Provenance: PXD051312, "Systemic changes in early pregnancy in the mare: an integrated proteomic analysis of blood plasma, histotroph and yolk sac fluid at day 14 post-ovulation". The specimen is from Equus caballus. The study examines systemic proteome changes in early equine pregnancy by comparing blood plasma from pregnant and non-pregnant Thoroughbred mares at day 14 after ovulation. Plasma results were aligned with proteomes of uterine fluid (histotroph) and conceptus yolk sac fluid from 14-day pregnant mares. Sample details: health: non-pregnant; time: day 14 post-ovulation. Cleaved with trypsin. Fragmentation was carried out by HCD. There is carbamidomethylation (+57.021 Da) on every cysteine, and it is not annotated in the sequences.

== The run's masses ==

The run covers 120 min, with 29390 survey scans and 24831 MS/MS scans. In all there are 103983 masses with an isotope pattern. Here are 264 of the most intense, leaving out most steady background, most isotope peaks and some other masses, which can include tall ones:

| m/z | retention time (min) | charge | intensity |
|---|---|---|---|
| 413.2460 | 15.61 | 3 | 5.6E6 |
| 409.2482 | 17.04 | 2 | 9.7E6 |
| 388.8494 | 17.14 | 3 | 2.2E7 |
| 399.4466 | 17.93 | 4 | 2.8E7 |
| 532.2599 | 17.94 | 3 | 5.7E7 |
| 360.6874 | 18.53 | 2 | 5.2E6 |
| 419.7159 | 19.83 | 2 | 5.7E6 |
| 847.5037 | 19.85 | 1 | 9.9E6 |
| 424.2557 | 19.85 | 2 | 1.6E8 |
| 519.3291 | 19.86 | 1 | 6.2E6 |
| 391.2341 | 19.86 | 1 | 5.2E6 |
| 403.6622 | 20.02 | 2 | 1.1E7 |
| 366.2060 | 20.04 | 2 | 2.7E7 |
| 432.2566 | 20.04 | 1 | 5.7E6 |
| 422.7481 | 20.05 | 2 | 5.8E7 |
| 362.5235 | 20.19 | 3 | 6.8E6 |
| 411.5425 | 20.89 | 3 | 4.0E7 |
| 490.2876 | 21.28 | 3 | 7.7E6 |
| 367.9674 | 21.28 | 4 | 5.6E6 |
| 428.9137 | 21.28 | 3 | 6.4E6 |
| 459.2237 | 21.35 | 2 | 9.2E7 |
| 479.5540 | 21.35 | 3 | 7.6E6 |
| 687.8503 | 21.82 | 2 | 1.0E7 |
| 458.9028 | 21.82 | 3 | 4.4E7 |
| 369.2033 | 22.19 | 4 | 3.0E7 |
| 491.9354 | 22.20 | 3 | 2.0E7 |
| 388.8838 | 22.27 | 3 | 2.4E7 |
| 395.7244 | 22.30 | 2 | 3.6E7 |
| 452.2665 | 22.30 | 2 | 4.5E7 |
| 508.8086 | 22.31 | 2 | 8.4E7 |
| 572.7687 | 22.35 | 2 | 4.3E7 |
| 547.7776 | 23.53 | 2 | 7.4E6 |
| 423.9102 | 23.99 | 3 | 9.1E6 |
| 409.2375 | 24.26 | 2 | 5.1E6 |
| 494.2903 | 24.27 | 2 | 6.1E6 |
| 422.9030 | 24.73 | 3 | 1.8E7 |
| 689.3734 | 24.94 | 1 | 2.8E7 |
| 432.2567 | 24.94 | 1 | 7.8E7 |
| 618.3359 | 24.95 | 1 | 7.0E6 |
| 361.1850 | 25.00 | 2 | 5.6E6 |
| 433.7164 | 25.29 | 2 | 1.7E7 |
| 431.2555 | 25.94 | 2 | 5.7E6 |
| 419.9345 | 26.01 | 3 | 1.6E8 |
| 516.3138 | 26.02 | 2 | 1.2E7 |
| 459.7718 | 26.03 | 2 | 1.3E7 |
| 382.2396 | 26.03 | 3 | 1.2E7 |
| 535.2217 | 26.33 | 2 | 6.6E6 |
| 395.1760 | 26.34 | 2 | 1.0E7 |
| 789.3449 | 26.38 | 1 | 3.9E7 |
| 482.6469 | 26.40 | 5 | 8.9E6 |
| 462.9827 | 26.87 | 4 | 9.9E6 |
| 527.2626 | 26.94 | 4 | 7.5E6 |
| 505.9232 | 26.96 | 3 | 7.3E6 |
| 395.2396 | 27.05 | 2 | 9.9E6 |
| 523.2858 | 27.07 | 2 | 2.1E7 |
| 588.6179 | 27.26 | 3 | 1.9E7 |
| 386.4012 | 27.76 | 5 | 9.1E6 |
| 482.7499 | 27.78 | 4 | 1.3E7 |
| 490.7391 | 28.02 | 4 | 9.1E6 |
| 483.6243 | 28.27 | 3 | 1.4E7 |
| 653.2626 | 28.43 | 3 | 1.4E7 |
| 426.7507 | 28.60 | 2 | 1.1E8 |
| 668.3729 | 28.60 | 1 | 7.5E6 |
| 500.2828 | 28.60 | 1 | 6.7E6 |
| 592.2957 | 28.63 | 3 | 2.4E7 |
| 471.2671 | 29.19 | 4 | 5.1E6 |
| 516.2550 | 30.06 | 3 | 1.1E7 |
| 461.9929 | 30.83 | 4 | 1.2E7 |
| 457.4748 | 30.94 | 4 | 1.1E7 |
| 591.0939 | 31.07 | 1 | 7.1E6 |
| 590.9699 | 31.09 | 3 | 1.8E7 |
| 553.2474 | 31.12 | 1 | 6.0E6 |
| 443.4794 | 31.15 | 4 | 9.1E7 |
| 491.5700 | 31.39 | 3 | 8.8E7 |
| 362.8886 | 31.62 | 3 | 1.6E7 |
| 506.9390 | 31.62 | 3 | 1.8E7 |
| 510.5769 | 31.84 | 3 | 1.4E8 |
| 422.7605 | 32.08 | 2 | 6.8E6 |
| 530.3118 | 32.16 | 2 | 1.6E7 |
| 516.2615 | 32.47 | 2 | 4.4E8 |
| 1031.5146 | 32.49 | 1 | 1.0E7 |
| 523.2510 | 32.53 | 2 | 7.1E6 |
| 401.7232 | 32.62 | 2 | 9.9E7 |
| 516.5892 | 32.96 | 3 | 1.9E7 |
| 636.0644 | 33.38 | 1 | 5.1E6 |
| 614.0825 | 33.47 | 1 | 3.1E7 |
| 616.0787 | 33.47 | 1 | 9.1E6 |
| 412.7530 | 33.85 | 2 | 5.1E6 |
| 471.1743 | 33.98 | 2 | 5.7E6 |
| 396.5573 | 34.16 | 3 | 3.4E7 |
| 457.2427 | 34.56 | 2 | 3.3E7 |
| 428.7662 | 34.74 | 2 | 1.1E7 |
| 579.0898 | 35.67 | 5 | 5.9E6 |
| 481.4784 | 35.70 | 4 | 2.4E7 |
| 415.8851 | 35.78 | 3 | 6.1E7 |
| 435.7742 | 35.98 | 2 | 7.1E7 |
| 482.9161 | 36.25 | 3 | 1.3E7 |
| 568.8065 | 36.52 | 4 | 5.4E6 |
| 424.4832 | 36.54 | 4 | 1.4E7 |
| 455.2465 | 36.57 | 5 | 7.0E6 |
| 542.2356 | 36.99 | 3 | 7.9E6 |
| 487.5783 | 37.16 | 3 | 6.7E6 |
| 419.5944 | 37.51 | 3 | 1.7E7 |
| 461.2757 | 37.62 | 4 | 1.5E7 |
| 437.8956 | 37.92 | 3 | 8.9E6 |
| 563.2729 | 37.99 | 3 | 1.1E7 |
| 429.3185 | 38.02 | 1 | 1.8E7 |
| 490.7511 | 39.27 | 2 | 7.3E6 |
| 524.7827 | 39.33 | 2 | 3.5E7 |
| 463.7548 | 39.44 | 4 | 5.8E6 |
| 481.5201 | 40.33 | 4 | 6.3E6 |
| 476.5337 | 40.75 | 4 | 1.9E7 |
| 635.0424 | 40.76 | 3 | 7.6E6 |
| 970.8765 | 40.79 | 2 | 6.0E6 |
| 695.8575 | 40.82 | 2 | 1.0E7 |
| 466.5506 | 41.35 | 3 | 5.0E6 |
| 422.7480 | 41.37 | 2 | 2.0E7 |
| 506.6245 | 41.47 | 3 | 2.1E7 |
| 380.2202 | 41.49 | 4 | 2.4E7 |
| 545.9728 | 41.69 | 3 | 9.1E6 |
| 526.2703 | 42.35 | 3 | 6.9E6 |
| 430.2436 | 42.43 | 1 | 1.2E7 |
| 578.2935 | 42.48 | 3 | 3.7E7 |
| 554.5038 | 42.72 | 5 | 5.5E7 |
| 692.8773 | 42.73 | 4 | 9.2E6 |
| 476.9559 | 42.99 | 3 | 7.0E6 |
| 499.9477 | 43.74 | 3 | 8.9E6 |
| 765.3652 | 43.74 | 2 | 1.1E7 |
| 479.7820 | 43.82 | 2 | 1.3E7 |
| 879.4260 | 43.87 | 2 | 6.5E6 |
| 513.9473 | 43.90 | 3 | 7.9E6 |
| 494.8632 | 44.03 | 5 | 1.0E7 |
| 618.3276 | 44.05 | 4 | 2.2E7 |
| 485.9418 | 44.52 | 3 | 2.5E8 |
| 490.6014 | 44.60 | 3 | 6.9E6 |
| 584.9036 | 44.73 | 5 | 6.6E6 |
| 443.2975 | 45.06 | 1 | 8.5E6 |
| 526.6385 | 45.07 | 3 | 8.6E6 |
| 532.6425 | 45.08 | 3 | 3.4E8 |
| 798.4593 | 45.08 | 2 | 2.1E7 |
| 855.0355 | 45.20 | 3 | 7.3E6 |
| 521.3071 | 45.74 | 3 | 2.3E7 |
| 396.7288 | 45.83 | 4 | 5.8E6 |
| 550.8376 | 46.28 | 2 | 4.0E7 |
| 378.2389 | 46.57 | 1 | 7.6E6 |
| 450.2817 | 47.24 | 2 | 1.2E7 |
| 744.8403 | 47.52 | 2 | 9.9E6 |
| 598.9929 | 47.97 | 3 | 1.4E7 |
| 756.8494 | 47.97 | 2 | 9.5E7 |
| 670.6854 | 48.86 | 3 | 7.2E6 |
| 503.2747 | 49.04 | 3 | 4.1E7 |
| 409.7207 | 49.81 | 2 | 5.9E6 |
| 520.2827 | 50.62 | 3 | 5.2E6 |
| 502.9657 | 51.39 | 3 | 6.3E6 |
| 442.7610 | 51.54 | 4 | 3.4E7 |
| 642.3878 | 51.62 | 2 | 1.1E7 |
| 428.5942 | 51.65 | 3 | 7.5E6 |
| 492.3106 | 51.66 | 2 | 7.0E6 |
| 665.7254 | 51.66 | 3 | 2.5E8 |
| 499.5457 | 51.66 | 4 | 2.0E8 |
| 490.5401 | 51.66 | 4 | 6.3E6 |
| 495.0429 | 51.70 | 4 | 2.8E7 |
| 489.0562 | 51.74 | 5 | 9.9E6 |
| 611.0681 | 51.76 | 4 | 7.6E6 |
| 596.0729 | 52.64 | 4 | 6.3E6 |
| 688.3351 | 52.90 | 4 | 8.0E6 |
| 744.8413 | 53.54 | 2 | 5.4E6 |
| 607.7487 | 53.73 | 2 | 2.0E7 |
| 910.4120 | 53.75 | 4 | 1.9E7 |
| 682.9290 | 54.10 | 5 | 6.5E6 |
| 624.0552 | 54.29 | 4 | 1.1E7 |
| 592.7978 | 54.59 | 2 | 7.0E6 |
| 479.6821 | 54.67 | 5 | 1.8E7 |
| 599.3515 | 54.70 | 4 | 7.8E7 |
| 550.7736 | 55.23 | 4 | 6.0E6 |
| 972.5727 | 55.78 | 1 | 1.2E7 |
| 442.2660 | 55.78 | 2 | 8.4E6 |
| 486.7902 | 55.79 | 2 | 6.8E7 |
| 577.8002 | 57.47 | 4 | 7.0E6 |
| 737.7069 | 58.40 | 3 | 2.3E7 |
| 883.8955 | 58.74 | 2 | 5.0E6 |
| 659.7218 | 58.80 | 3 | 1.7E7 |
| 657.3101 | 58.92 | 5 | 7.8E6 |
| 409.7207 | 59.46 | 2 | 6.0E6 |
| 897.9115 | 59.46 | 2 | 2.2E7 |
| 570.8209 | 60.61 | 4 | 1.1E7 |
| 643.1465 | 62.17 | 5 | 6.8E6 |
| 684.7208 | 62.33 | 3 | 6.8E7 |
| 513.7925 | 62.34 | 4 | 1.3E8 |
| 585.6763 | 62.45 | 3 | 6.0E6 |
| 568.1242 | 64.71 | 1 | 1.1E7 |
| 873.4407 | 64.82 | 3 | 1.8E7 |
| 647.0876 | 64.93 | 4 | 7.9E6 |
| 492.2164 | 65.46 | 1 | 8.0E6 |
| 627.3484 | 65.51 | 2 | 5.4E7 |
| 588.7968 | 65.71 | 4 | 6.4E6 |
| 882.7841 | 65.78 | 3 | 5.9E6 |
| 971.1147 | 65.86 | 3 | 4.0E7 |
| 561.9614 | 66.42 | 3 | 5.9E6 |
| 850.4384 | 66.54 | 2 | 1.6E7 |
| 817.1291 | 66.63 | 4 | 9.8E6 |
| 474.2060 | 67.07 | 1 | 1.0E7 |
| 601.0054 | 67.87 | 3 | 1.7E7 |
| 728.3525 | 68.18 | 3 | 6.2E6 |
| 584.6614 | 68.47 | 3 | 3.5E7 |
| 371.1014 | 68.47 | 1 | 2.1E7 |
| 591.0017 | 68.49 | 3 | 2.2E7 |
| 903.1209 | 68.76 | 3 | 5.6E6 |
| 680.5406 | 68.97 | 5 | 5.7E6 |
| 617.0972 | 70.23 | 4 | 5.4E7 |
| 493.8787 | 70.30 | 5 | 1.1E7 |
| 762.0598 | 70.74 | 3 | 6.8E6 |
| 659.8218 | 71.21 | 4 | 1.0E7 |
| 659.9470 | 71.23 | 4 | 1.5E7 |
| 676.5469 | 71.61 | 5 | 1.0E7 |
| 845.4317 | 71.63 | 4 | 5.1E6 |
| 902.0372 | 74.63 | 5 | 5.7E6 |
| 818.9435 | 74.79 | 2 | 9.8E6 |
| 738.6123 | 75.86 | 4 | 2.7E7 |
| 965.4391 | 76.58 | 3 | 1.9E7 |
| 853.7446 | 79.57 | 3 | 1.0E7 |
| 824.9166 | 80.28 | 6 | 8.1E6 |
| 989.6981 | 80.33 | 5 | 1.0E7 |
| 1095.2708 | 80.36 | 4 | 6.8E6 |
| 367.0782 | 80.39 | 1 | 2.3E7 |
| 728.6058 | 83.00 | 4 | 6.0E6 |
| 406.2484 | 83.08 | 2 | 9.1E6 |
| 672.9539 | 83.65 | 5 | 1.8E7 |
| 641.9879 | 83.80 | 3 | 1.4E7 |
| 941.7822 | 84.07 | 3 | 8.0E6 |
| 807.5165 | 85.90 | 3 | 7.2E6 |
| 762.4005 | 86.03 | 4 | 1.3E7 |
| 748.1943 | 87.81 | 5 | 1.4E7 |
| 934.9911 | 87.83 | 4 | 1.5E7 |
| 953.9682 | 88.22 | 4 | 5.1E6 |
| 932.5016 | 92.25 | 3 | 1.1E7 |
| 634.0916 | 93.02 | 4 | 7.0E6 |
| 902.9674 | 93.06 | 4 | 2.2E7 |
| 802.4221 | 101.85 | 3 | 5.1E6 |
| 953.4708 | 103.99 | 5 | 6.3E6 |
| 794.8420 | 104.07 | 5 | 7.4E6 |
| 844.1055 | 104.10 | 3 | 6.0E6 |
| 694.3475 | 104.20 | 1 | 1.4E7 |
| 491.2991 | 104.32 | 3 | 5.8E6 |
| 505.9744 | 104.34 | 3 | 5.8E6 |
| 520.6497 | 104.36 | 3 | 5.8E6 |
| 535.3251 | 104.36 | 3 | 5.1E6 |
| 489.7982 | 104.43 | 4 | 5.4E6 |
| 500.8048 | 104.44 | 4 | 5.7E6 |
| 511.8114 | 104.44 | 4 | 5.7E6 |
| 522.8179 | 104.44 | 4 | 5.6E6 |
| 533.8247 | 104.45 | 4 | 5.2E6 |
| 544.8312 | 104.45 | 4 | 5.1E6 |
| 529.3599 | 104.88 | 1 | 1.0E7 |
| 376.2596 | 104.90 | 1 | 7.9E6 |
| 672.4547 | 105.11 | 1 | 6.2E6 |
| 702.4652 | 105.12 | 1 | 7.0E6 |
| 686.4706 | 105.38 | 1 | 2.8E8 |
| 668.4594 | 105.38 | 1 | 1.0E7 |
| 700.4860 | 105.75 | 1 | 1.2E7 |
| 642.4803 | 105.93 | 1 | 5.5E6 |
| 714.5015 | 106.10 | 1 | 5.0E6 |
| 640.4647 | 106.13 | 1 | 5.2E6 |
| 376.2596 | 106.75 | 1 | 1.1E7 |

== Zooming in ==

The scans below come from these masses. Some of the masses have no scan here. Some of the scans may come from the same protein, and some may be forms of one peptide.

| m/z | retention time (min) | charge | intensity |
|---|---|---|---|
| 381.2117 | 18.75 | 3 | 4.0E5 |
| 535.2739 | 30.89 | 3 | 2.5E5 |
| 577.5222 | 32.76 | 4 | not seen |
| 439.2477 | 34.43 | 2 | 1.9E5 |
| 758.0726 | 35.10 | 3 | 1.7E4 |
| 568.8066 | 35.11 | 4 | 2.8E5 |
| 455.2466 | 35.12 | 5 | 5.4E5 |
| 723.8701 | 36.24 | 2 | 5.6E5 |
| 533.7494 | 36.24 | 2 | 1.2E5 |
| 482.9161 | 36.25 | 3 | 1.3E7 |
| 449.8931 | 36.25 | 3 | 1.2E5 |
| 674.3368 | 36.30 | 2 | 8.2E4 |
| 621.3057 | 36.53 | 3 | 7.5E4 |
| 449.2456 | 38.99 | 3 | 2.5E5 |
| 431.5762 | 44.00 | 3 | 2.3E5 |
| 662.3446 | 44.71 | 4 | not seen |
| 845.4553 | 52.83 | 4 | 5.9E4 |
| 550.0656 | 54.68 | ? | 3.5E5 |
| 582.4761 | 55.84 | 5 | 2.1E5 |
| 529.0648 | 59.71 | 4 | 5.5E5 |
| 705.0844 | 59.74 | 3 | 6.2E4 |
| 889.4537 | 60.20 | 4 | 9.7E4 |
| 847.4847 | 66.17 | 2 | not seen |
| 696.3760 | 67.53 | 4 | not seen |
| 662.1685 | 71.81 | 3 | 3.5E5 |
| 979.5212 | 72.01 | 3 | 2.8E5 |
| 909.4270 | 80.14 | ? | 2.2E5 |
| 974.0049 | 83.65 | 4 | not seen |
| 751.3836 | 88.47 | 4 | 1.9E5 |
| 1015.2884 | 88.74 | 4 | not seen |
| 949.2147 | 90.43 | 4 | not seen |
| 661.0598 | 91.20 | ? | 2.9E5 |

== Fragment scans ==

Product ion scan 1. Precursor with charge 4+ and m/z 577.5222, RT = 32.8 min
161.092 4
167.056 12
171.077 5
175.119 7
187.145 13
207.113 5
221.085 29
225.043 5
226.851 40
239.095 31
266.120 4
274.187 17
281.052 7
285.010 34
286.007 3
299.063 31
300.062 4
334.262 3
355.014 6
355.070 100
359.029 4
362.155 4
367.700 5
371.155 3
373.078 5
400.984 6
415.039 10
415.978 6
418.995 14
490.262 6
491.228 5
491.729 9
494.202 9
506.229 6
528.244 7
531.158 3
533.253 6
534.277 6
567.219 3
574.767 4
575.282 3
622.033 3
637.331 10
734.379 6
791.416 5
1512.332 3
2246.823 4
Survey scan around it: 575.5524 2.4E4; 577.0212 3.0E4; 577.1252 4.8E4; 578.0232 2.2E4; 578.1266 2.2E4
Top hit: CERHASLQTTSTGSGPFTDVR
Certainty: fairly confident
Other candidates: n/a
Ions assigned:
m/z 175.119: y(1)
m/z 274.187: y(2)
m/z 362.155: b(6)-H2O++
m/z 367.700: y(6)++
m/z 371.155: b(6)++
m/z 490.262: y(4)
m/z 491.729: b(8)++
m/z 506.229: b(14)+++
m/z 533.253: b(9)-H2O++
m/z 637.331: y(5)
m/z 734.379: y(6)
m/z 791.416: y(7)

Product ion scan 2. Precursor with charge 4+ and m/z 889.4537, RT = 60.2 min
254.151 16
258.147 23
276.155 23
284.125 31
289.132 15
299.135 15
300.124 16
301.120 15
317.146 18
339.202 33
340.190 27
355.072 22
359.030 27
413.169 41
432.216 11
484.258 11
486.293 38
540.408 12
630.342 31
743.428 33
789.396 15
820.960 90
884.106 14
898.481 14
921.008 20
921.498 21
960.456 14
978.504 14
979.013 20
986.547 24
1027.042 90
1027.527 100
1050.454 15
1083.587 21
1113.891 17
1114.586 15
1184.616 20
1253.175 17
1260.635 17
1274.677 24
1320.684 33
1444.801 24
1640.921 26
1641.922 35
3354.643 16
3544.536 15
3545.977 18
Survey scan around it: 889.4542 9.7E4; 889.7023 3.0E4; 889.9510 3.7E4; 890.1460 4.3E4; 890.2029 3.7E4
Top hit: SQTESAASKCPLQLPDAEPVGICKGSVIGSPLEK selected as M+1
Certainty: fairly confident
Other candidates: n/a
Ions assigned:
m/z 254.151: int PVG
m/z 258.147: y(2)-H2O
m/z 276.155: y(2)
m/z 284.125: int PDA
m/z 289.132: int KC
m/z 299.135: b(3)-H2O
m/z 300.124: b(3)-NH3
m/z 317.146: b(3)
m/z 339.202: int PLQ
m/z 340.190: int PLE
m/z 413.169: int PDAE
m/z 486.293: y(4)
m/z 630.342: y(6)
m/z 743.428: y(7)
m/z 820.960: y(16)++
m/z 921.008: y(18)++
m/z 978.504: y(19)++
m/z 979.013: y(19)++ isotope
m/z 986.547: y(10)
m/z 1027.042: y(20)++
m/z 1050.454: b(10)
m/z 1083.587: y(21)++
m/z 1274.677: y(12)
m/z 1444.801: y(14)
m/z 1640.921: y(16)
m/z 1641.922: y(16) isotope

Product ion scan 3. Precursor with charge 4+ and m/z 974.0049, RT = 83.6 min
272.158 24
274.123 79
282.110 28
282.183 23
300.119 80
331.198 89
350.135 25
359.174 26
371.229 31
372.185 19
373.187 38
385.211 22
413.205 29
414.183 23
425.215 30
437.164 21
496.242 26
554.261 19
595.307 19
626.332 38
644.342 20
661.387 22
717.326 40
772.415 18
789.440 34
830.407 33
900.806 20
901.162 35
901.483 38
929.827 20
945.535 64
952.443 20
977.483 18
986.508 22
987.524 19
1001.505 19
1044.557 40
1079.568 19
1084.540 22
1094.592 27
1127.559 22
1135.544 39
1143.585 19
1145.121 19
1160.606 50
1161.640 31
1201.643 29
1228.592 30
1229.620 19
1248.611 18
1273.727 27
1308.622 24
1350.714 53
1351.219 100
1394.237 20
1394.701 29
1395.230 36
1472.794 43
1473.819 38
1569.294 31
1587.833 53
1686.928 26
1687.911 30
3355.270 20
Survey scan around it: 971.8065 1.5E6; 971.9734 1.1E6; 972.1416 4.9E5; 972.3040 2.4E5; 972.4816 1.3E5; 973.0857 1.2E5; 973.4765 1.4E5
Top hit: ATVVCLISDFSPSDLTVSWKVN[+0.9840]GAAISQGVQTTKPSK
Certainty: fairly confident
Other candidates: n/a
Ions assigned:
m/z 272.158: b(3)
m/z 282.110: int PSD-H2O
m/z 300.119: int PSD
m/z 331.198: y(3)
m/z 350.135: int SDF
m/z 359.174: int VVC
m/z 371.229: b(4)
m/z 372.185: int SQGV
m/z 373.187: int VCL
m/z 413.205: int PSDL
m/z 437.164: int SDFS
m/z 626.332: b(6)-H2O
m/z 644.342: b(6)
m/z 661.387: y(6)
m/z 772.415: y(7)-NH3
m/z 789.440: y(7)
m/z 900.806: y(26)+++
m/z 929.827: y(27)+++
m/z 945.535: y(9)
m/z 1044.557: y(20)++
m/z 1143.585: y(11)-NH3
m/z 1160.606: y(11)
m/z 1273.727: y(12)
m/z 1350.714: y(26)++
m/z 1351.219: y(26)++ isotope
m/z 1394.237: y(27)++
m/z 1472.794: y(15)
m/z 1587.833: y(16)
m/z 1686.928: y(17)

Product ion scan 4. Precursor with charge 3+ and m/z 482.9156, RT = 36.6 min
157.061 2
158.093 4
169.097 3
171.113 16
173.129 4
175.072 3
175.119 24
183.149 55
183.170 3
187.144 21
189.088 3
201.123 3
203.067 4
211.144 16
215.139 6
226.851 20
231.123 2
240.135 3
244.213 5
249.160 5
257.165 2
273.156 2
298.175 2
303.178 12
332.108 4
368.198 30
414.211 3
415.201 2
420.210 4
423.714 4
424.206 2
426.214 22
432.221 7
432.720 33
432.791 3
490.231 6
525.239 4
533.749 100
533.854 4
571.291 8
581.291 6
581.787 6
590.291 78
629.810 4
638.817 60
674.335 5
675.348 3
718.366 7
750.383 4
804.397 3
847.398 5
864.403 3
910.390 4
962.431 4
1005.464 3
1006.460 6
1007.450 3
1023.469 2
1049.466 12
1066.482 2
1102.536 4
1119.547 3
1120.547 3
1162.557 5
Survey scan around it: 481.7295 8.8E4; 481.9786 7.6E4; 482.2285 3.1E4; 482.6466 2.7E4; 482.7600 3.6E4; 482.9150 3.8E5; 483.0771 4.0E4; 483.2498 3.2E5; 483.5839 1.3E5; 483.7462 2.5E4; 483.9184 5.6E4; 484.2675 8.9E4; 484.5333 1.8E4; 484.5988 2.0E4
Top hit: VAPLSDEFREGAR
Certainty: confident
Other candidates: n/a
Ions assigned:
m/z 158.093: y(1)-NH3
m/z 169.097: int AP
m/z 171.113: b(2)
m/z 173.129: int LS-CO
m/z 175.072: int SD-CO
m/z 175.119: y(1)
m/z 183.149: int PL-CO
m/z 201.123: int LS
m/z 203.067: int SD
m/z 211.144: int PL
m/z 298.175: int PLS
m/z 303.178: y(3)
m/z 332.108: int SDE
m/z 368.198: y(6)++
m/z 414.211: y(4)-H2O
m/z 423.714: y(7)-H2O++
m/z 424.206: y(7)-NH3++
m/z 426.214: y(11)+++
m/z 432.221: y(4)
m/z 432.720: y(7)++
m/z 490.231: y(8)++
m/z 525.239: y(9)-NH3++
m/z 533.749: y(9)++
m/z 571.291: y(5)-NH3
m/z 581.291: y(10)-H2O++
m/z 581.787: y(10)-H2O++ isotope
m/z 590.291: y(10)++
m/z 629.810: y(11)-H2O++
m/z 638.817: y(11)++
m/z 674.335: y(12)++
m/z 718.366: y(6)-NH3
m/z 847.398: y(7)-NH3
m/z 962.431: y(8)-NH3
m/z 1049.466: y(9)-NH3
m/z 1066.482: y(9)
m/z 1162.557: y(10)-NH3

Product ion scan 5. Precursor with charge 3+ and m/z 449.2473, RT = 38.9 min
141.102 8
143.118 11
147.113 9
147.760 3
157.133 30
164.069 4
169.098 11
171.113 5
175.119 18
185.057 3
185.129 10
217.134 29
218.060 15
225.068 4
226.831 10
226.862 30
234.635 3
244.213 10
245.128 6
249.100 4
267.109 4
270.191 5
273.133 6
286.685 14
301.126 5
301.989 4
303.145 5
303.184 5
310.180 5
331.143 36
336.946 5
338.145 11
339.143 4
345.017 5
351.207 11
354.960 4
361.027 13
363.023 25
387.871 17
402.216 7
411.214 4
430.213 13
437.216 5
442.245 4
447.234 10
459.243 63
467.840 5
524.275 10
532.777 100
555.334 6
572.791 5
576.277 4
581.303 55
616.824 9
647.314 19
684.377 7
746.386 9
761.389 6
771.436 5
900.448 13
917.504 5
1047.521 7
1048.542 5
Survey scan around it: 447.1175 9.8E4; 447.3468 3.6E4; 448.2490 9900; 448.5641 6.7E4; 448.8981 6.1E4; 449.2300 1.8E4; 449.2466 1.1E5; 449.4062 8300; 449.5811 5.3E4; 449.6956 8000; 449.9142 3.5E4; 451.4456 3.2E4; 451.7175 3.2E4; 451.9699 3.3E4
Top hit: LAPFSEELRQR
Certainty: confident
Other candidates: n/a
Ions assigned:
m/z 141.102: int AP-CO
m/z 157.133: a(2)
m/z 169.098: int AP
m/z 175.119: y(1)
m/z 185.129: b(2)
m/z 217.134: int PF-CO
m/z 245.128: int PF
m/z 270.191: int LR
m/z 286.685: y(4)++
m/z 351.207: y(5)++
m/z 387.871: y(9)+++
m/z 459.243: y(7)++
m/z 532.777: y(8)++
m/z 555.334: y(4)-NH3
m/z 572.791: y(9)-NH3++
m/z 581.303: y(9)++
m/z 616.824: y(10)++
m/z 684.377: y(5)-NH3
m/z 900.448: y(7)-NH3
m/z 1047.521: y(8)-NH3

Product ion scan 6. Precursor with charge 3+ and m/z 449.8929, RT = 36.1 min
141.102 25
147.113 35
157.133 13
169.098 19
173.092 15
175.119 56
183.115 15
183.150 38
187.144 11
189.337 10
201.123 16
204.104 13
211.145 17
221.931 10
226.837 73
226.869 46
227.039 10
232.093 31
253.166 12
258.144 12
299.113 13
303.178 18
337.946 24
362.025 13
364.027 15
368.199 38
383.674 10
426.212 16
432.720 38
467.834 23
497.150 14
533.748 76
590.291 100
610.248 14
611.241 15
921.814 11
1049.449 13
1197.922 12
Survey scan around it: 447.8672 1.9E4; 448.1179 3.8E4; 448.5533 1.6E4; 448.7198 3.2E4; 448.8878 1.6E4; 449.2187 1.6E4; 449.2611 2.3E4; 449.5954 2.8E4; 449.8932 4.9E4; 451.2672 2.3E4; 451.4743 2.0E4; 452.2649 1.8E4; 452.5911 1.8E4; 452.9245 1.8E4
Against scan 4, the neutral mass is about 99.07 Da lighter. The two peak together, so the shorter may have broken off the longer in the ion source. The peaks in common include that scan's y(1), y(3), y(6)++, y(7)++, y(9)++, y(10)++ and y(11)+++.
Top hit: APLSDEFREGAR
Certainty: confident
Other candidates: n/a
Ions assigned:
m/z 141.102: a(2)
m/z 169.098: b(2)
m/z 175.119: y(1)
m/z 183.115: int LS-H2O
m/z 183.150: int PL-CO
m/z 201.123: int LS
m/z 211.145: int PL
m/z 303.178: y(3)
m/z 368.199: y(6)++
m/z 426.212: y(11)+++
m/z 432.720: y(7)++
m/z 533.748: y(9)++
m/z 590.291: y(10)++

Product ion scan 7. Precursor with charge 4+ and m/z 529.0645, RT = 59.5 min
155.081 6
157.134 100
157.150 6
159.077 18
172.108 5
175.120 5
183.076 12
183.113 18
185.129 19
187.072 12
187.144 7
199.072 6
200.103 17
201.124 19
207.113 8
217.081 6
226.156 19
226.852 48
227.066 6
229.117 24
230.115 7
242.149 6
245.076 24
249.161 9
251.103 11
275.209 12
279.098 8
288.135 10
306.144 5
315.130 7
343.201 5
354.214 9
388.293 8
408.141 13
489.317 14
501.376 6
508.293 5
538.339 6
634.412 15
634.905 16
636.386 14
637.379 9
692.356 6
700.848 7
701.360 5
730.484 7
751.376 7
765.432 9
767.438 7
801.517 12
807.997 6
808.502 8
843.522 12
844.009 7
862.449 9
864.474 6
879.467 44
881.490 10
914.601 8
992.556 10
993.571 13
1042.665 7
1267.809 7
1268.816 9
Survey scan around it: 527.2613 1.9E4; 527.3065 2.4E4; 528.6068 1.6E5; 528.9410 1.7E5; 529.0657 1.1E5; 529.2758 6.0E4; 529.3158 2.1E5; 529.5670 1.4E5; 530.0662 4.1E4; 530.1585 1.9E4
Top hit: LDAQASFLPKQLATQIIKK
Certainty: confident
Other candidates: n/a
Ions assigned:
m/z 201.124: a(2)
m/z 229.117: b(2)
m/z 275.209: y(2)
m/z 388.293: y(3)
m/z 501.376: y(4)
m/z 634.412: y(11)++
m/z 730.484: y(6)
m/z 801.517: y(7)
m/z 807.997: y(14)++
m/z 808.502: y(14)++ isotope
m/z 843.522: y(15)++
m/z 914.601: y(8)
m/z 1042.665: y(9)
m/z 1267.809: y(11)
m/z 1268.816: y(11) isotope

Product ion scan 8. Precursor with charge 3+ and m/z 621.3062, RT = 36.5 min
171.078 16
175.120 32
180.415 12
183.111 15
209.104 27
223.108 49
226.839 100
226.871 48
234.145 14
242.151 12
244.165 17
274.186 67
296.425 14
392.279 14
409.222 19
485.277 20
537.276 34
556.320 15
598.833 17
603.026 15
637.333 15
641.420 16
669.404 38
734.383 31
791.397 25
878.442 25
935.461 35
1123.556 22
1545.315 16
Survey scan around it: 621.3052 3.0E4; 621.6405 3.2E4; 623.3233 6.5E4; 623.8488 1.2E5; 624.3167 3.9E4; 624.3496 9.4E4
Against scan 1, the neutral mass is about 445.16 Da lighter. Shared peaks include that scan's y(1), y(2), y(5) and y(6).
Top hit: HASLQTTSTGSGPFTDVR
Certainty: confident
Other candidates: n/a
Ions assigned:
m/z 175.120: y(1)
m/z 209.104: b(2)
m/z 242.151: int LQ
m/z 274.186: y(2)
m/z 409.222: b(4)
m/z 537.276: b(5)
m/z 637.333: y(5)
m/z 734.383: y(6)
m/z 791.397: y(7)
m/z 878.442: y(8)
m/z 935.461: y(9)
m/z 1123.556: y(11)

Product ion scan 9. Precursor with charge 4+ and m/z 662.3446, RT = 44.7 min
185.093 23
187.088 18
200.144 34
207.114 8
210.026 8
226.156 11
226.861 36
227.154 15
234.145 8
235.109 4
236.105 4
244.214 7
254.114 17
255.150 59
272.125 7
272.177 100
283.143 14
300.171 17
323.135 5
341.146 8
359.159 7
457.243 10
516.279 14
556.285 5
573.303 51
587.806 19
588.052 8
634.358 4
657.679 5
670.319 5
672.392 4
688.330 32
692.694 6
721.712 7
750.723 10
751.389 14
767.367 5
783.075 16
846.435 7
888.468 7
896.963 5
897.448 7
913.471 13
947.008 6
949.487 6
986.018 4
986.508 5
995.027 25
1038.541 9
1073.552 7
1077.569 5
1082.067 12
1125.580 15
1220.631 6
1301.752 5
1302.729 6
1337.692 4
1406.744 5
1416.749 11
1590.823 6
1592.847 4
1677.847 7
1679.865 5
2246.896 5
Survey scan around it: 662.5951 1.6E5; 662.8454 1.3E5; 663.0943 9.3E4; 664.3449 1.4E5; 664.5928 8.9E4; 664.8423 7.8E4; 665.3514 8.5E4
Top hit: WLPSSSPVTGYRVTTTPKN[+0.9840]GPGQSK
Certainty: confident
Other candidates: n/a
Ions assigned:
m/z 185.093: int PS
m/z 226.156: int PK
m/z 234.145: y(2)
m/z 254.114: int PSS-H2O
m/z 272.125: int PSS
m/z 272.177: a(2)
m/z 283.143: int PGQ
m/z 300.171: b(2)
m/z 359.159: int PSSS
m/z 457.243: y(9)++
m/z 516.279: y(5)
m/z 573.303: y(6)
m/z 670.319: y(7)-H2O
m/z 688.330: y(7)
m/z 692.694: y(20)+++
m/z 721.712: y(21)+++
m/z 750.723: y(22)+++
m/z 783.075: y(23)+++
m/z 846.435: y(16)++
m/z 896.963: y(17)++
m/z 913.471: y(9)
m/z 986.018: y(19)-H2O++
m/z 986.508: y(19)-NH3++
m/z 995.027: y(19)++
m/z 1038.541: y(20)++
m/z 1073.552: y(21)-NH3++
m/z 1082.067: y(21)++
m/z 1125.580: y(22)++

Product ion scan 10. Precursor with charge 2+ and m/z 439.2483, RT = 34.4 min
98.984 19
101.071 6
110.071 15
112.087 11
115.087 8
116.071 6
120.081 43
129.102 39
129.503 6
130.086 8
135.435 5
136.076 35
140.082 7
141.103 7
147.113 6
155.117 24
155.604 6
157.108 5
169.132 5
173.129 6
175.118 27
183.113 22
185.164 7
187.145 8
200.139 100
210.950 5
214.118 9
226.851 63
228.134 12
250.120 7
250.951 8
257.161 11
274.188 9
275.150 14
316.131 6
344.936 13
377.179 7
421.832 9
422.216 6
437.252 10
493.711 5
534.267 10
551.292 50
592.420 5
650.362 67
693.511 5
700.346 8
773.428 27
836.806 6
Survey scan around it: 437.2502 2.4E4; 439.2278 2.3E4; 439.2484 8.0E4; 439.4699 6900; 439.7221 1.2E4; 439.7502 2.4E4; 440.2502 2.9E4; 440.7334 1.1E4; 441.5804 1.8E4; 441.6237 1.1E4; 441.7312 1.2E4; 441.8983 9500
Top hit: NLVNYVR
Certainty: fairly confident
Other candidates: n/a
Ions assigned:
m/z 112.087: imm R-NH3
m/z 136.076: imm Y
m/z 157.108: y(1)-H2O
m/z 175.118: y(1)
m/z 200.139: a(2)
m/z 214.118: int VN
m/z 228.134: b(2)
m/z 257.161: y(2)-NH3
m/z 274.188: y(2)
m/z 377.179: int VNY
m/z 437.252: y(3)
m/z 534.267: y(4)-NH3
m/z 551.292: y(4)
m/z 650.362: y(5)

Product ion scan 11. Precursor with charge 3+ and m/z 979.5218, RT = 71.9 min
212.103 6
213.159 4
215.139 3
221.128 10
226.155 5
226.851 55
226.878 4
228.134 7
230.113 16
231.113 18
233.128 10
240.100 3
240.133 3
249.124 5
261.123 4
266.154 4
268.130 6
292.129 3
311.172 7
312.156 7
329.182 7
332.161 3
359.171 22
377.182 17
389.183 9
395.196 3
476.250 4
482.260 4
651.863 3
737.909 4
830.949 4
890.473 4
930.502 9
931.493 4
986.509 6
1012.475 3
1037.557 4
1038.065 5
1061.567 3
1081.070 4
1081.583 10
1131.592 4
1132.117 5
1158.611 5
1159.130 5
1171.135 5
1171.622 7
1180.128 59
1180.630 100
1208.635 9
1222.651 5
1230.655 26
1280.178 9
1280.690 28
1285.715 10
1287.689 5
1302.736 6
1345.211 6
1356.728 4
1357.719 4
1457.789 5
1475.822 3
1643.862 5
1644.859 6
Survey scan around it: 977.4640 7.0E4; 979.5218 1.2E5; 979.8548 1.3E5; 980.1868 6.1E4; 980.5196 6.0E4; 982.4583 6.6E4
Top hit: FTQVTPTSLTAQWTAPNVQLTGYRVR selected as M+1
Certainty: fairly confident
Other candidates: n/a
Ions assigned:
m/z 221.128: a(2)
m/z 231.113: b(2)-H2O
m/z 249.124: b(2)
m/z 311.172: int PNV
m/z 329.182: int TQV
m/z 359.171: b(3)-H2O
m/z 377.182: b(3)
m/z 476.250: b(4)
m/z 651.863: y(11)++
m/z 737.909: y(13)++
m/z 830.949: y(14)++
m/z 930.502: y(16)++
m/z 1037.557: y(18)++
m/z 1038.065: y(18)++ isotope
m/z 1081.070: y(19)++
m/z 1131.592: y(20)++
m/z 1171.135: y(21)-H2O++
m/z 1171.622: y(21)-NH3++
m/z 1180.128: y(21)++
m/z 1180.630: y(21)++ isotope
m/z 1230.655: y(22)++
m/z 1280.178: y(23)++
m/z 1280.690: y(23)++ isotope
m/z 1285.715: y(11)-NH3
m/z 1302.736: y(11)
m/z 1356.728: y(12)-NH3
m/z 1457.789: y(13)-NH3
m/z 1643.862: y(14)-NH3
m/z 1644.859: y(14)-NH3 isotope

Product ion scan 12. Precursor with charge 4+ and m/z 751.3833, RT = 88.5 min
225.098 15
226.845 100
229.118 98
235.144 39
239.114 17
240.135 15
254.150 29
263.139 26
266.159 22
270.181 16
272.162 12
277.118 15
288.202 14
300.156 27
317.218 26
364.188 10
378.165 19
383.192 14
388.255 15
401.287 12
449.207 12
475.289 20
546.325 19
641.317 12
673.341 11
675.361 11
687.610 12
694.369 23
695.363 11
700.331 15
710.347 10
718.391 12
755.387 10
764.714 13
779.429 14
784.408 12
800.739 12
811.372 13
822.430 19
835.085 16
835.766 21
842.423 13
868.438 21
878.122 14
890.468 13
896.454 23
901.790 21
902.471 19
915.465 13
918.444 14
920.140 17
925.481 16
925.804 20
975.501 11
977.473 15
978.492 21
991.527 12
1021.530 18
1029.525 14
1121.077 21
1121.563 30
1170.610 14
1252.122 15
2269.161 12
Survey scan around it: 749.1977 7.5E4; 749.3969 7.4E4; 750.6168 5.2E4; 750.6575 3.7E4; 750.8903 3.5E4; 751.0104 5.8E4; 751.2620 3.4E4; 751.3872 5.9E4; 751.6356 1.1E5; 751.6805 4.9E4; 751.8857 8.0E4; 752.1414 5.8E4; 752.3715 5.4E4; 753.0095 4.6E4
Top hit: DLATVYVDAVKDSGREYVAQFEASALGK
Certainty: fairly confident
Other candidates: n/a
Ions assigned:
m/z 229.118: b(2)
m/z 272.162: a(3)
m/z 300.156: b(3)
m/z 317.218: y(3)
m/z 364.188: int TVY
m/z 378.165: int YVD
m/z 383.192: b(4)-H2O
m/z 388.255: y(4)
m/z 475.289: y(5)
m/z 546.325: y(6)
m/z 675.361: y(7)
m/z 822.430: y(8)
m/z 835.085: y(23)+++
m/z 901.790: y(25)+++
m/z 925.481: y(26)+++
m/z 978.492: y(18)++
m/z 1021.530: y(10)
m/z 1029.525: b(10)-H2O
m/z 1252.122: y(23)++

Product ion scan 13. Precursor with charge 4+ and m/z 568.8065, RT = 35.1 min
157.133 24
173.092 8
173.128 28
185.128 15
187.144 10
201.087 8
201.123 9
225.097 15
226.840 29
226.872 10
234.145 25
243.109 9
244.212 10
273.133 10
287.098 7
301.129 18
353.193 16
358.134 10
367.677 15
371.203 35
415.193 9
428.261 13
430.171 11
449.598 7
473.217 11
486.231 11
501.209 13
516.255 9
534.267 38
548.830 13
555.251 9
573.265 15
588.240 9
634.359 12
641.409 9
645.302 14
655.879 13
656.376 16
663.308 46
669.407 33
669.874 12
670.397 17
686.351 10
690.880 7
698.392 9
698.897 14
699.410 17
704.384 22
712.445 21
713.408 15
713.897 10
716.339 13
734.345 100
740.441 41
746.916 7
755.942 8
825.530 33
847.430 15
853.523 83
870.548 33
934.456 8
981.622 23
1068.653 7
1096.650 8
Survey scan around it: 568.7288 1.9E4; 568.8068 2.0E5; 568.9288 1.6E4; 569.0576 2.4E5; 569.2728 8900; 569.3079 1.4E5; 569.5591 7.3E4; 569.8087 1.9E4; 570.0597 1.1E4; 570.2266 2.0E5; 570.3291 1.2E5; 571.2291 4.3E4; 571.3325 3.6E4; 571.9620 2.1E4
Top hit: LASRLQALKDGGGASLAEYHSK
Certainty: confident
Other candidates: n/a
Ions assigned:
m/z 157.133: a(2)
m/z 173.092: int AE-CO
m/z 173.128: int SL-CO
m/z 185.128: b(2)
m/z 201.087: int AE
m/z 201.123: int SL
m/z 225.097: int HS
m/z 234.145: y(2)
m/z 243.109: int GGGA
m/z 273.133: int YH-CO
m/z 287.098: int DGGG
m/z 301.129: int YH
m/z 353.193: y(3)-H2O
m/z 367.677: y(6)++
m/z 371.203: y(3)
m/z 428.261: b(4)
m/z 430.171: int EYH
m/z 501.209: int AEYH
m/z 516.255: y(4)-H2O
m/z 534.267: y(4)
m/z 548.830: b(10)++
m/z 634.359: b(13)++
m/z 641.409: a(6)
m/z 645.302: y(5)-H2O
m/z 663.308: y(5)
m/z 669.407: b(6)
m/z 669.874: b(14)++
m/z 704.384: b(15)-H2O++
m/z 712.445: a(7)
m/z 716.339: y(6)-H2O
m/z 734.345: y(6)
m/z 740.441: b(7)
m/z 825.530: a(8)
m/z 847.430: y(7)
m/z 853.523: b(8)
m/z 934.456: y(8)
m/z 981.622: b(9)
m/z 1068.653: a(10)
m/z 1096.650: b(10)

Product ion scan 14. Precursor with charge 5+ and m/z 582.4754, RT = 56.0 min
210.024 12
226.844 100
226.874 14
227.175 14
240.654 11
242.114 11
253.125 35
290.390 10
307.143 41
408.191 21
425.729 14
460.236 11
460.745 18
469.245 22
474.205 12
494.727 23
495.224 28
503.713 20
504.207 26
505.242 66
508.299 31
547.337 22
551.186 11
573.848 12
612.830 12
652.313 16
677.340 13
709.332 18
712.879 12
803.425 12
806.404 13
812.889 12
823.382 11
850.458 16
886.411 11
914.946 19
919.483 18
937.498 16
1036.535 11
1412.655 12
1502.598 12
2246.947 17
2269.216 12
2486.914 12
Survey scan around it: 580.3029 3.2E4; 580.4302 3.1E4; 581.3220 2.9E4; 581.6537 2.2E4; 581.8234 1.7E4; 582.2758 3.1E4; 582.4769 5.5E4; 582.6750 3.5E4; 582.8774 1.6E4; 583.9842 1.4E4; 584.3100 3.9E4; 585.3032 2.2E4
Top hit: RHTIVGADSVQCYHFGWSPGFPTCK selected as M+1
Certainty: confident
Other candidates: n/a
Ions assigned:
m/z 242.114: int SPG
m/z 253.125: y(4)++
m/z 307.143: y(2)
m/z 408.191: y(3)
m/z 425.729: b(8)++
m/z 460.236: b(9)-H2O++
m/z 469.245: b(9)++
m/z 505.242: y(4)
m/z 508.299: b(4)
m/z 652.313: y(5)
m/z 709.332: y(6)
m/z 812.889: b(14)++
m/z 850.458: b(8)
m/z 886.411: b(15)++
m/z 919.483: b(9)-H2O

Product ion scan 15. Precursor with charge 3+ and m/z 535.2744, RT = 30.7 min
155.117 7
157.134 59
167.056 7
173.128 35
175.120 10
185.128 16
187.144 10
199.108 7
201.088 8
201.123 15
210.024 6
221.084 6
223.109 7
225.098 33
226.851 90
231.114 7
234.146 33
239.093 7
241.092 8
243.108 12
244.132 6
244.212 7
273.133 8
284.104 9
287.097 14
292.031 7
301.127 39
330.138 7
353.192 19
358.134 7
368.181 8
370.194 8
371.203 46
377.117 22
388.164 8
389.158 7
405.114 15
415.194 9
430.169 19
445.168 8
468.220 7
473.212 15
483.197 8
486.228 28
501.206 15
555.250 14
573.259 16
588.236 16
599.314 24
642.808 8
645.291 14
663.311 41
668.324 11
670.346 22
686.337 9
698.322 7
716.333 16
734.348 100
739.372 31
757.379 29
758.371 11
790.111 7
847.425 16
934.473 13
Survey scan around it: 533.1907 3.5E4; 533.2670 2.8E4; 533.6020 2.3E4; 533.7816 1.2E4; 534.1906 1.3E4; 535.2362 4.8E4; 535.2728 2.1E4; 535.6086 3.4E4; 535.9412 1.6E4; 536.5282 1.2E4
Relative to scan 13, this peptide measures about 668.40 Da lighter. Recurring here: scan 13's y(2), y(3), y(5), y(6), y(7) and y(8). Moved by the same mass: that scan's b(8) to 185.128 (b(2) here).
Top hit: ALKDGGGASLAEYHSK
Certainty: confident
Other candidates: n/a
Ions assigned:
m/z 157.134: a(2)
m/z 173.128: int SL-CO
m/z 185.128: b(2)
m/z 201.088: int AE
m/z 201.123: int SL
m/z 225.098: int HS
m/z 234.146: y(2)
m/z 243.108: int GGGA
m/z 273.133: int YH-CO
m/z 287.097: int DGGG
m/z 301.127: int YH
m/z 353.192: y(3)-H2O
m/z 370.194: b(9)-H2O++
m/z 371.203: y(3)
m/z 388.164: int YHS
m/z 430.169: int EYH
m/z 501.206: int AEYH
m/z 599.314: b(7)
m/z 645.291: y(5)-H2O
m/z 663.311: y(5)
m/z 670.346: b(8)
m/z 716.333: y(6)-H2O
m/z 734.348: y(6)
m/z 739.372: b(9)-H2O
m/z 757.379: b(9)
m/z 758.371: y(15)-NH3++
m/z 847.425: y(7)
m/z 934.473: y(8)

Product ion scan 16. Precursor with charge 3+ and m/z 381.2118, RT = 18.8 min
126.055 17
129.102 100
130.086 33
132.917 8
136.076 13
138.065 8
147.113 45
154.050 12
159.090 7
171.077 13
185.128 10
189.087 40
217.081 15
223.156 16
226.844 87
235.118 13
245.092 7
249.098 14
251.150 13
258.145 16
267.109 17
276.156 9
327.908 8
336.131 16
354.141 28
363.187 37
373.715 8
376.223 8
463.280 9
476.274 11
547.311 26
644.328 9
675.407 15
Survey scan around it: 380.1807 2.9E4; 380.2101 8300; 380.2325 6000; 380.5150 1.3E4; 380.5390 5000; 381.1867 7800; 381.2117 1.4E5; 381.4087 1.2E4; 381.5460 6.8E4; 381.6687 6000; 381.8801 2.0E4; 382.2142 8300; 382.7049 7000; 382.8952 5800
Top hit: SEHLKALSEK
Certainty: confident
Other candidates: n/a
Ions assigned:
m/z 129.102: y(1)-H2O
m/z 130.086: y(1)-NH3
m/z 147.113: y(1)
m/z 185.128: int AL
m/z 189.087: a(2)
m/z 217.081: b(2)
m/z 223.156: int HL-CO
m/z 249.098: int EH-H2O
m/z 251.150: int HL
m/z 258.145: y(2)-H2O
m/z 267.109: int EH
m/z 276.156: y(2)
m/z 336.131: b(3)-H2O
m/z 354.141: b(3)
m/z 363.187: y(3)
m/z 463.280: y(8)++
m/z 476.274: y(4)
m/z 547.311: y(5)
m/z 675.407: y(6)

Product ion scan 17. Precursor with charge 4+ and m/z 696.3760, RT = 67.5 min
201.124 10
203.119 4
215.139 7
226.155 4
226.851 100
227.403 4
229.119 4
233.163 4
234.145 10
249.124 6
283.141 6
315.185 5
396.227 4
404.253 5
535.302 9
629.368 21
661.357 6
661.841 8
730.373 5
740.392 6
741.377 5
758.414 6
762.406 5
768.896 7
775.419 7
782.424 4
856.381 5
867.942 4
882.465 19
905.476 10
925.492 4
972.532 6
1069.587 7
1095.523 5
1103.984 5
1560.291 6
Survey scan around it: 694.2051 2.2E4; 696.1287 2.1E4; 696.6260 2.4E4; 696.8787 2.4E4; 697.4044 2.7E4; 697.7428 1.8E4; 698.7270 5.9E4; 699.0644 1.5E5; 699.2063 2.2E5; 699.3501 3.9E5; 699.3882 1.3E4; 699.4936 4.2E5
Top hit: VKPKQLVDHFEIDVDIFEPQGISK selected as M+1
Certainty: fairly confident
Other candidates: n/a
Ions assigned:
m/z 234.145: y(2)
m/z 283.141: int PQG
m/z 315.185: y(6)++
m/z 396.227: int PQGI
m/z 404.253: y(4)
m/z 629.368: y(6)
m/z 661.357: b(11)++
m/z 740.392: y(7)-H2O
m/z 741.377: y(7)-NH3
m/z 758.414: y(7)
m/z 775.419: b(13)++
m/z 882.465: b(15)++
m/z 905.476: y(8)

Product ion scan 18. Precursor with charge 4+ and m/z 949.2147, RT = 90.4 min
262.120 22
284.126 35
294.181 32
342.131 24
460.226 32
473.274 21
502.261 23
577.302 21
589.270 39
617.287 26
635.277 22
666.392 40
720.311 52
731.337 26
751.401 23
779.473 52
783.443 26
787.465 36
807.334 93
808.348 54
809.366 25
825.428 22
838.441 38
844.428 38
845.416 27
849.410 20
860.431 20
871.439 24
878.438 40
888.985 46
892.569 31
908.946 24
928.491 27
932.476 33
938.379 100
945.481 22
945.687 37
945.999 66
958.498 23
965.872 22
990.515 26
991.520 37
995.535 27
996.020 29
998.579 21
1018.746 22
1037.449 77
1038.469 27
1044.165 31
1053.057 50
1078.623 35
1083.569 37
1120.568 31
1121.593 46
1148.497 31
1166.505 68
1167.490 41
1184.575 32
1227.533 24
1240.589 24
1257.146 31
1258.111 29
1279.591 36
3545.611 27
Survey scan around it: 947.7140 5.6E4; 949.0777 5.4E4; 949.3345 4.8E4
Top hit: NAIRGKFPLYNLGFGQNVDFNFLEVMSMENNGR selected as M+2
Certainty: fairly confident
Other candidates: n/a
Ions assigned:
m/z 262.120: int GFG
m/z 460.226: y(4)
m/z 589.270: y(5)
m/z 720.311: y(6)
m/z 751.401: b(20)+++
m/z 787.465: b(7)
m/z 807.334: y(7)
m/z 838.441: b(22)+++
m/z 888.985: b(16)++
m/z 938.379: y(8)
m/z 945.999: b(17)++
m/z 995.535: b(18)++
m/z 1037.449: y(9)
m/z 1053.057: b(19)++
m/z 1148.497: y(10)-H2O
m/z 1166.505: y(10)
m/z 1257.146: b(22)++
m/z 1279.591: y(11)

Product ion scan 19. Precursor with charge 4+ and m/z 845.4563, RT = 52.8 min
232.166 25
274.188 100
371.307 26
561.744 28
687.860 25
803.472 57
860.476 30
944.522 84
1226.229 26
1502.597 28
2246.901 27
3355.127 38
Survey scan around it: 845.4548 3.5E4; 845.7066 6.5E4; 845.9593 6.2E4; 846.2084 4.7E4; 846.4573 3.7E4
Top hit: TKTETITGFQVDAVPAN[+0.9840]GQPPIQRTIKPDVR
Certainty: tentative
Other candidates: TKTETITGFQVDAVPANGQPPIQ[+0.9840]RTIKPDVR [doubtful]; TKTETITGFQVDAVPANGQ[+0.9840]PPIQRTIKPDVR [doubtful]
Ions assigned for the leading candidate:
m/z 274.188: y(2)
m/z 687.860: b(13)-H2O++
m/z 860.476: y(15)++
m/z 944.522: y(17)++

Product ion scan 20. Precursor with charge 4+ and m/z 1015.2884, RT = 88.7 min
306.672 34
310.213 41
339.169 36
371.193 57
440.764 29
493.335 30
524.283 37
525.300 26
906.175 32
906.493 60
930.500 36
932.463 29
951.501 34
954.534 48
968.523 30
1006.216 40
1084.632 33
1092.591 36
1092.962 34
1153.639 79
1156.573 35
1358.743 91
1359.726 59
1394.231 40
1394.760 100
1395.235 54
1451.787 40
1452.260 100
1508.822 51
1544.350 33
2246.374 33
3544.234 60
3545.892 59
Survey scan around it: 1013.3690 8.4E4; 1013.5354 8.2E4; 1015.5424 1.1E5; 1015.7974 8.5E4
Top hit: SSPVIIDASTAIDAPSN[+0.9840]LHFLATTPNSLLISWQPPRAR
Certainty: doubtful
Other candidates: n/a
Ions assigned:
m/z 310.213: int PVI
m/z 371.193: b(4)
m/z 906.493: y(24)+++
m/z 954.534: y(17)++
m/z 968.523: y(26)+++
m/z 1006.216: y(27)+++
m/z 1084.632: y(19)++
m/z 1092.591: y(30)+++
m/z 1394.760: y(25)++
m/z 1452.260: y(26)++
m/z 1508.822: y(27)++
m/z 1544.350: y(28)++

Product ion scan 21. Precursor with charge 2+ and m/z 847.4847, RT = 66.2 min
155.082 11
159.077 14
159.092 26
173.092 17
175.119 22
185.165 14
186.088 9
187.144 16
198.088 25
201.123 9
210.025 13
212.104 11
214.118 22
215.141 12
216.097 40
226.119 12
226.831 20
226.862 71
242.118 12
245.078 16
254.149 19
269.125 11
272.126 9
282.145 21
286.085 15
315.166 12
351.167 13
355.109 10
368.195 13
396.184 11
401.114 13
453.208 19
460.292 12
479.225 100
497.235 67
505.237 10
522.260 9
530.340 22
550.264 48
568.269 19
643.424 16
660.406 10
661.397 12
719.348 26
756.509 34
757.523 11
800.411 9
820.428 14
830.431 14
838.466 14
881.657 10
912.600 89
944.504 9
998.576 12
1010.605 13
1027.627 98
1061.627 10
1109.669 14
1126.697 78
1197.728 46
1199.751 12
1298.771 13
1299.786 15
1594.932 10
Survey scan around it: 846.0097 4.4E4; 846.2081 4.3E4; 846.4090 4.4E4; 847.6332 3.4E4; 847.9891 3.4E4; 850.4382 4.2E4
Top hit: [-17.0265]-QAVNTAVDGVIIRNLK
Certainty: confident
Other candidates: n/a
Ions assigned:
m/z 155.082: a(2)
m/z 173.092: int TA
m/z 198.088: int NT-H2O
m/z 214.118: int VN
m/z 216.097: int NT
m/z 254.149: a(3)
m/z 272.126: int VDG
m/z 282.145: b(3)
m/z 315.166: int VNT
m/z 368.195: a(4)
m/z 396.184: b(4)
m/z 479.225: b(5)-H2O
m/z 497.235: b(5)
m/z 530.340: y(4)
m/z 550.264: b(6)-H2O
m/z 568.269: b(6)
m/z 643.424: y(5)
m/z 756.509: y(6)
m/z 838.466: precursor-H2O++
m/z 912.600: y(8)
m/z 1010.605: y(9)-NH3
m/z 1027.627: y(9)
m/z 1109.669: y(10)-NH3
m/z 1126.697: y(10)
m/z 1197.728: y(11)
m/z 1298.771: y(12)

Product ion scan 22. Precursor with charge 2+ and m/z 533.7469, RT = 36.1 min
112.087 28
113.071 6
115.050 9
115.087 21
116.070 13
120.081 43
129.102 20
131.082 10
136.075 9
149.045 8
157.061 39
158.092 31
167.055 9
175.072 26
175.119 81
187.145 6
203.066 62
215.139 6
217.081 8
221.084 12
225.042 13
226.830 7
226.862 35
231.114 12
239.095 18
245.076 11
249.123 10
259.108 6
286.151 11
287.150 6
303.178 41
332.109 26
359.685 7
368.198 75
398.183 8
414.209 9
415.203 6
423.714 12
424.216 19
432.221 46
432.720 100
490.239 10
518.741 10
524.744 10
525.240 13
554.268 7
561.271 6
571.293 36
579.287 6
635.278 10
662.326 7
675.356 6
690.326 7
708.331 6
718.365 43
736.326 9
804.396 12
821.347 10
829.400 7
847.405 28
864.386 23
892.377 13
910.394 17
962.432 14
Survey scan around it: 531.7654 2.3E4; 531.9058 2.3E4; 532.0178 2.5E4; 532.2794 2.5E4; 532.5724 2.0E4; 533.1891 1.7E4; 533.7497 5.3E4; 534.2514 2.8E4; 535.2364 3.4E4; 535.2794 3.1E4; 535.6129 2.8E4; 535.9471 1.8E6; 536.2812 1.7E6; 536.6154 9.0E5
Against scan 6, the neutral mass is about 281.18 Da lighter. The two peak together, so the shorter may have broken off the longer in the ion source. Shared peaks include that scan's y(1), y(3), y(6)++ and y(7)++.
Top hit: SDEFREGAR
Certainty: confident
Other candidates: n/a
Ions assigned:
m/z 112.087: imm R-NH3
m/z 120.081: imm F
m/z 158.092: y(1)-NH3
m/z 175.072: a(2)
m/z 175.119: y(1)
m/z 203.066: b(2)
m/z 217.081: int DE-CO
m/z 245.076: int DE
m/z 286.151: y(3)-NH3
m/z 303.178: y(3)
m/z 332.109: b(3)
m/z 359.685: y(6)-NH3++
m/z 368.198: y(6)++
m/z 414.209: y(4)-H2O
m/z 423.714: y(7)-H2O++
m/z 432.221: y(4)
m/z 432.720: y(7)++
m/z 490.239: int FREG
m/z 524.744: precursor-H2O++
m/z 525.240: precursor-NH3++
m/z 571.293: y(5)-NH3
m/z 635.278: b(5)
m/z 718.365: y(6)-NH3
m/z 821.347: b(7)
m/z 847.405: y(7)-NH3
m/z 864.386: a(8)
m/z 892.377: b(8)
m/z 962.432: y(8)-NH3

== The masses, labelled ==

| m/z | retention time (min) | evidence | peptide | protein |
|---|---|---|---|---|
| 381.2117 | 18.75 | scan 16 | SEHLKALSEK | APOA1 |
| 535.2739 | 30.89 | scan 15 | ALKDGGGASLAEYHSK | APOA1 |
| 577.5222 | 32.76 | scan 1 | CERHASLQTTSTGSGPFTDVR | FN1 |
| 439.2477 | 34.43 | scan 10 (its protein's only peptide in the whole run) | NLVNYVR | VWF (rests on one peptide) |
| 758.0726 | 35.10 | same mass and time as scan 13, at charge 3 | LASRLQALKDGGGASLAEYHSK | APOA1 |
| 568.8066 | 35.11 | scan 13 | LASRLQALKDGGGASLAEYHSK | APOA1 |
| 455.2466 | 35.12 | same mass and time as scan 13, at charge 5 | LASRLQALKDGGGASLAEYHSK | APOA1 |
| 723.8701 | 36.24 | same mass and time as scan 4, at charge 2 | VAPLSDEFREGAR | APOA1 |
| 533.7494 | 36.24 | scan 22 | SDEFREGAR | APOA1 |
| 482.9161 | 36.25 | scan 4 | VAPLSDEFREGAR | APOA1 |
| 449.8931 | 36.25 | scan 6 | APLSDEFREGAR | APOA1 |
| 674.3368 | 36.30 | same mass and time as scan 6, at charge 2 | APLSDEFREGAR | APOA1 |
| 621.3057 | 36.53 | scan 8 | HASLQTTSTGSGPFTDVR | FN1 |
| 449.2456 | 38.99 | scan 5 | LAPFSEELRQR | APOA1 |
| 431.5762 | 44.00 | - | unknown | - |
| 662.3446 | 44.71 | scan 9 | WLPSSSPVTGYRVTTTPKN[+0.9840]GPGQSK | FN1 |
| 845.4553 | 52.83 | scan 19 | TKTETITGFQVDAVPAN[+0.9840]GQPPIQRTIKPDVR (only a guess) | FN1, if the peptide is right |
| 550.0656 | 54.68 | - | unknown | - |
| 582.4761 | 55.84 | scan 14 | RHTIVGADSVQCYHFGWSPGFPTCK selected as M+1 | CFH |
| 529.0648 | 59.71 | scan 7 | LDAQASFLPKQLATQIIKK | ITIH1 |
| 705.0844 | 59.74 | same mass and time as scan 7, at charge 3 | LDAQASFLPKQLATQIIKK | ITIH1 |
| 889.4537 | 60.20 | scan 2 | SQTESAASKCPLQLPDAEPVGICKGSVIGSPLEK selected as M+1 | FETUB |
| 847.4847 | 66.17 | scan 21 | [-17.0265]-QAVNTAVDGVIIRNLK | ITIH1 |
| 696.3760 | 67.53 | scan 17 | VKPKQLVDHFEIDVDIFEPQGISK selected as M+1 | ITIH1 |
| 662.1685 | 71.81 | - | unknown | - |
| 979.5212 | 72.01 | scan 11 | FTQVTPTSLTAQWTAPNVQLTGYRVR selected as M+1 | FN1 |
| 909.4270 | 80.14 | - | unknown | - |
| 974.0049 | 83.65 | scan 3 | ATVVCLISDFSPSDLTVSWKVN[+0.9840]GAAISQGVQTTKPSK | IGL |
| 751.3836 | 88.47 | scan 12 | DLATVYVDAVKDSGREYVAQFEASALGK | APOA1 |
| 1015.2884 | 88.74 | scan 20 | SSPVIIDASTAIDAPSN[+0.9840]LHFLATTPNSLLISWQPPRAR (only a guess) | FN1, if the peptide is right |
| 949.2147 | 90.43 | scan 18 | NAIRGKFPLYNLGFGQNVDFNFLEVMSMENNGR selected as M+2 | ITIH1 |
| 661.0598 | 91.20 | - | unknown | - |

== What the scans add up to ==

- Scans 1, 8, 9 and 11: 4 peptides of Fibronectin (FN1, Q28377). These scans cover residues 270-290, 1653-1677 and 1821-1846 of its 2477 residues. Scans 19 and 20 may belong here too.
- Scans 4, 6 and 22: 3 peptides of Apolipoprotein A-I (APOA1, F6Z2L5). These scans cover residues 113-125 of its 237 residues.
- Scans 5, 12, 13, 15 and 16: 5 peptides of Apolipoprotein A-I (APOA1, A0A9L0RR06). These scans cover residues 36-63, 171-203 and 205-214 of its 251 residues.
- Scans 7, 17, 18 and 21: 4 peptides of Inter-alpha-trypsin inhibitor heavy chain H1 (ITIH1, A0A9L0S1S1). These scans cover residues 41-56, 180-222 and 421-453 of its 908 residues.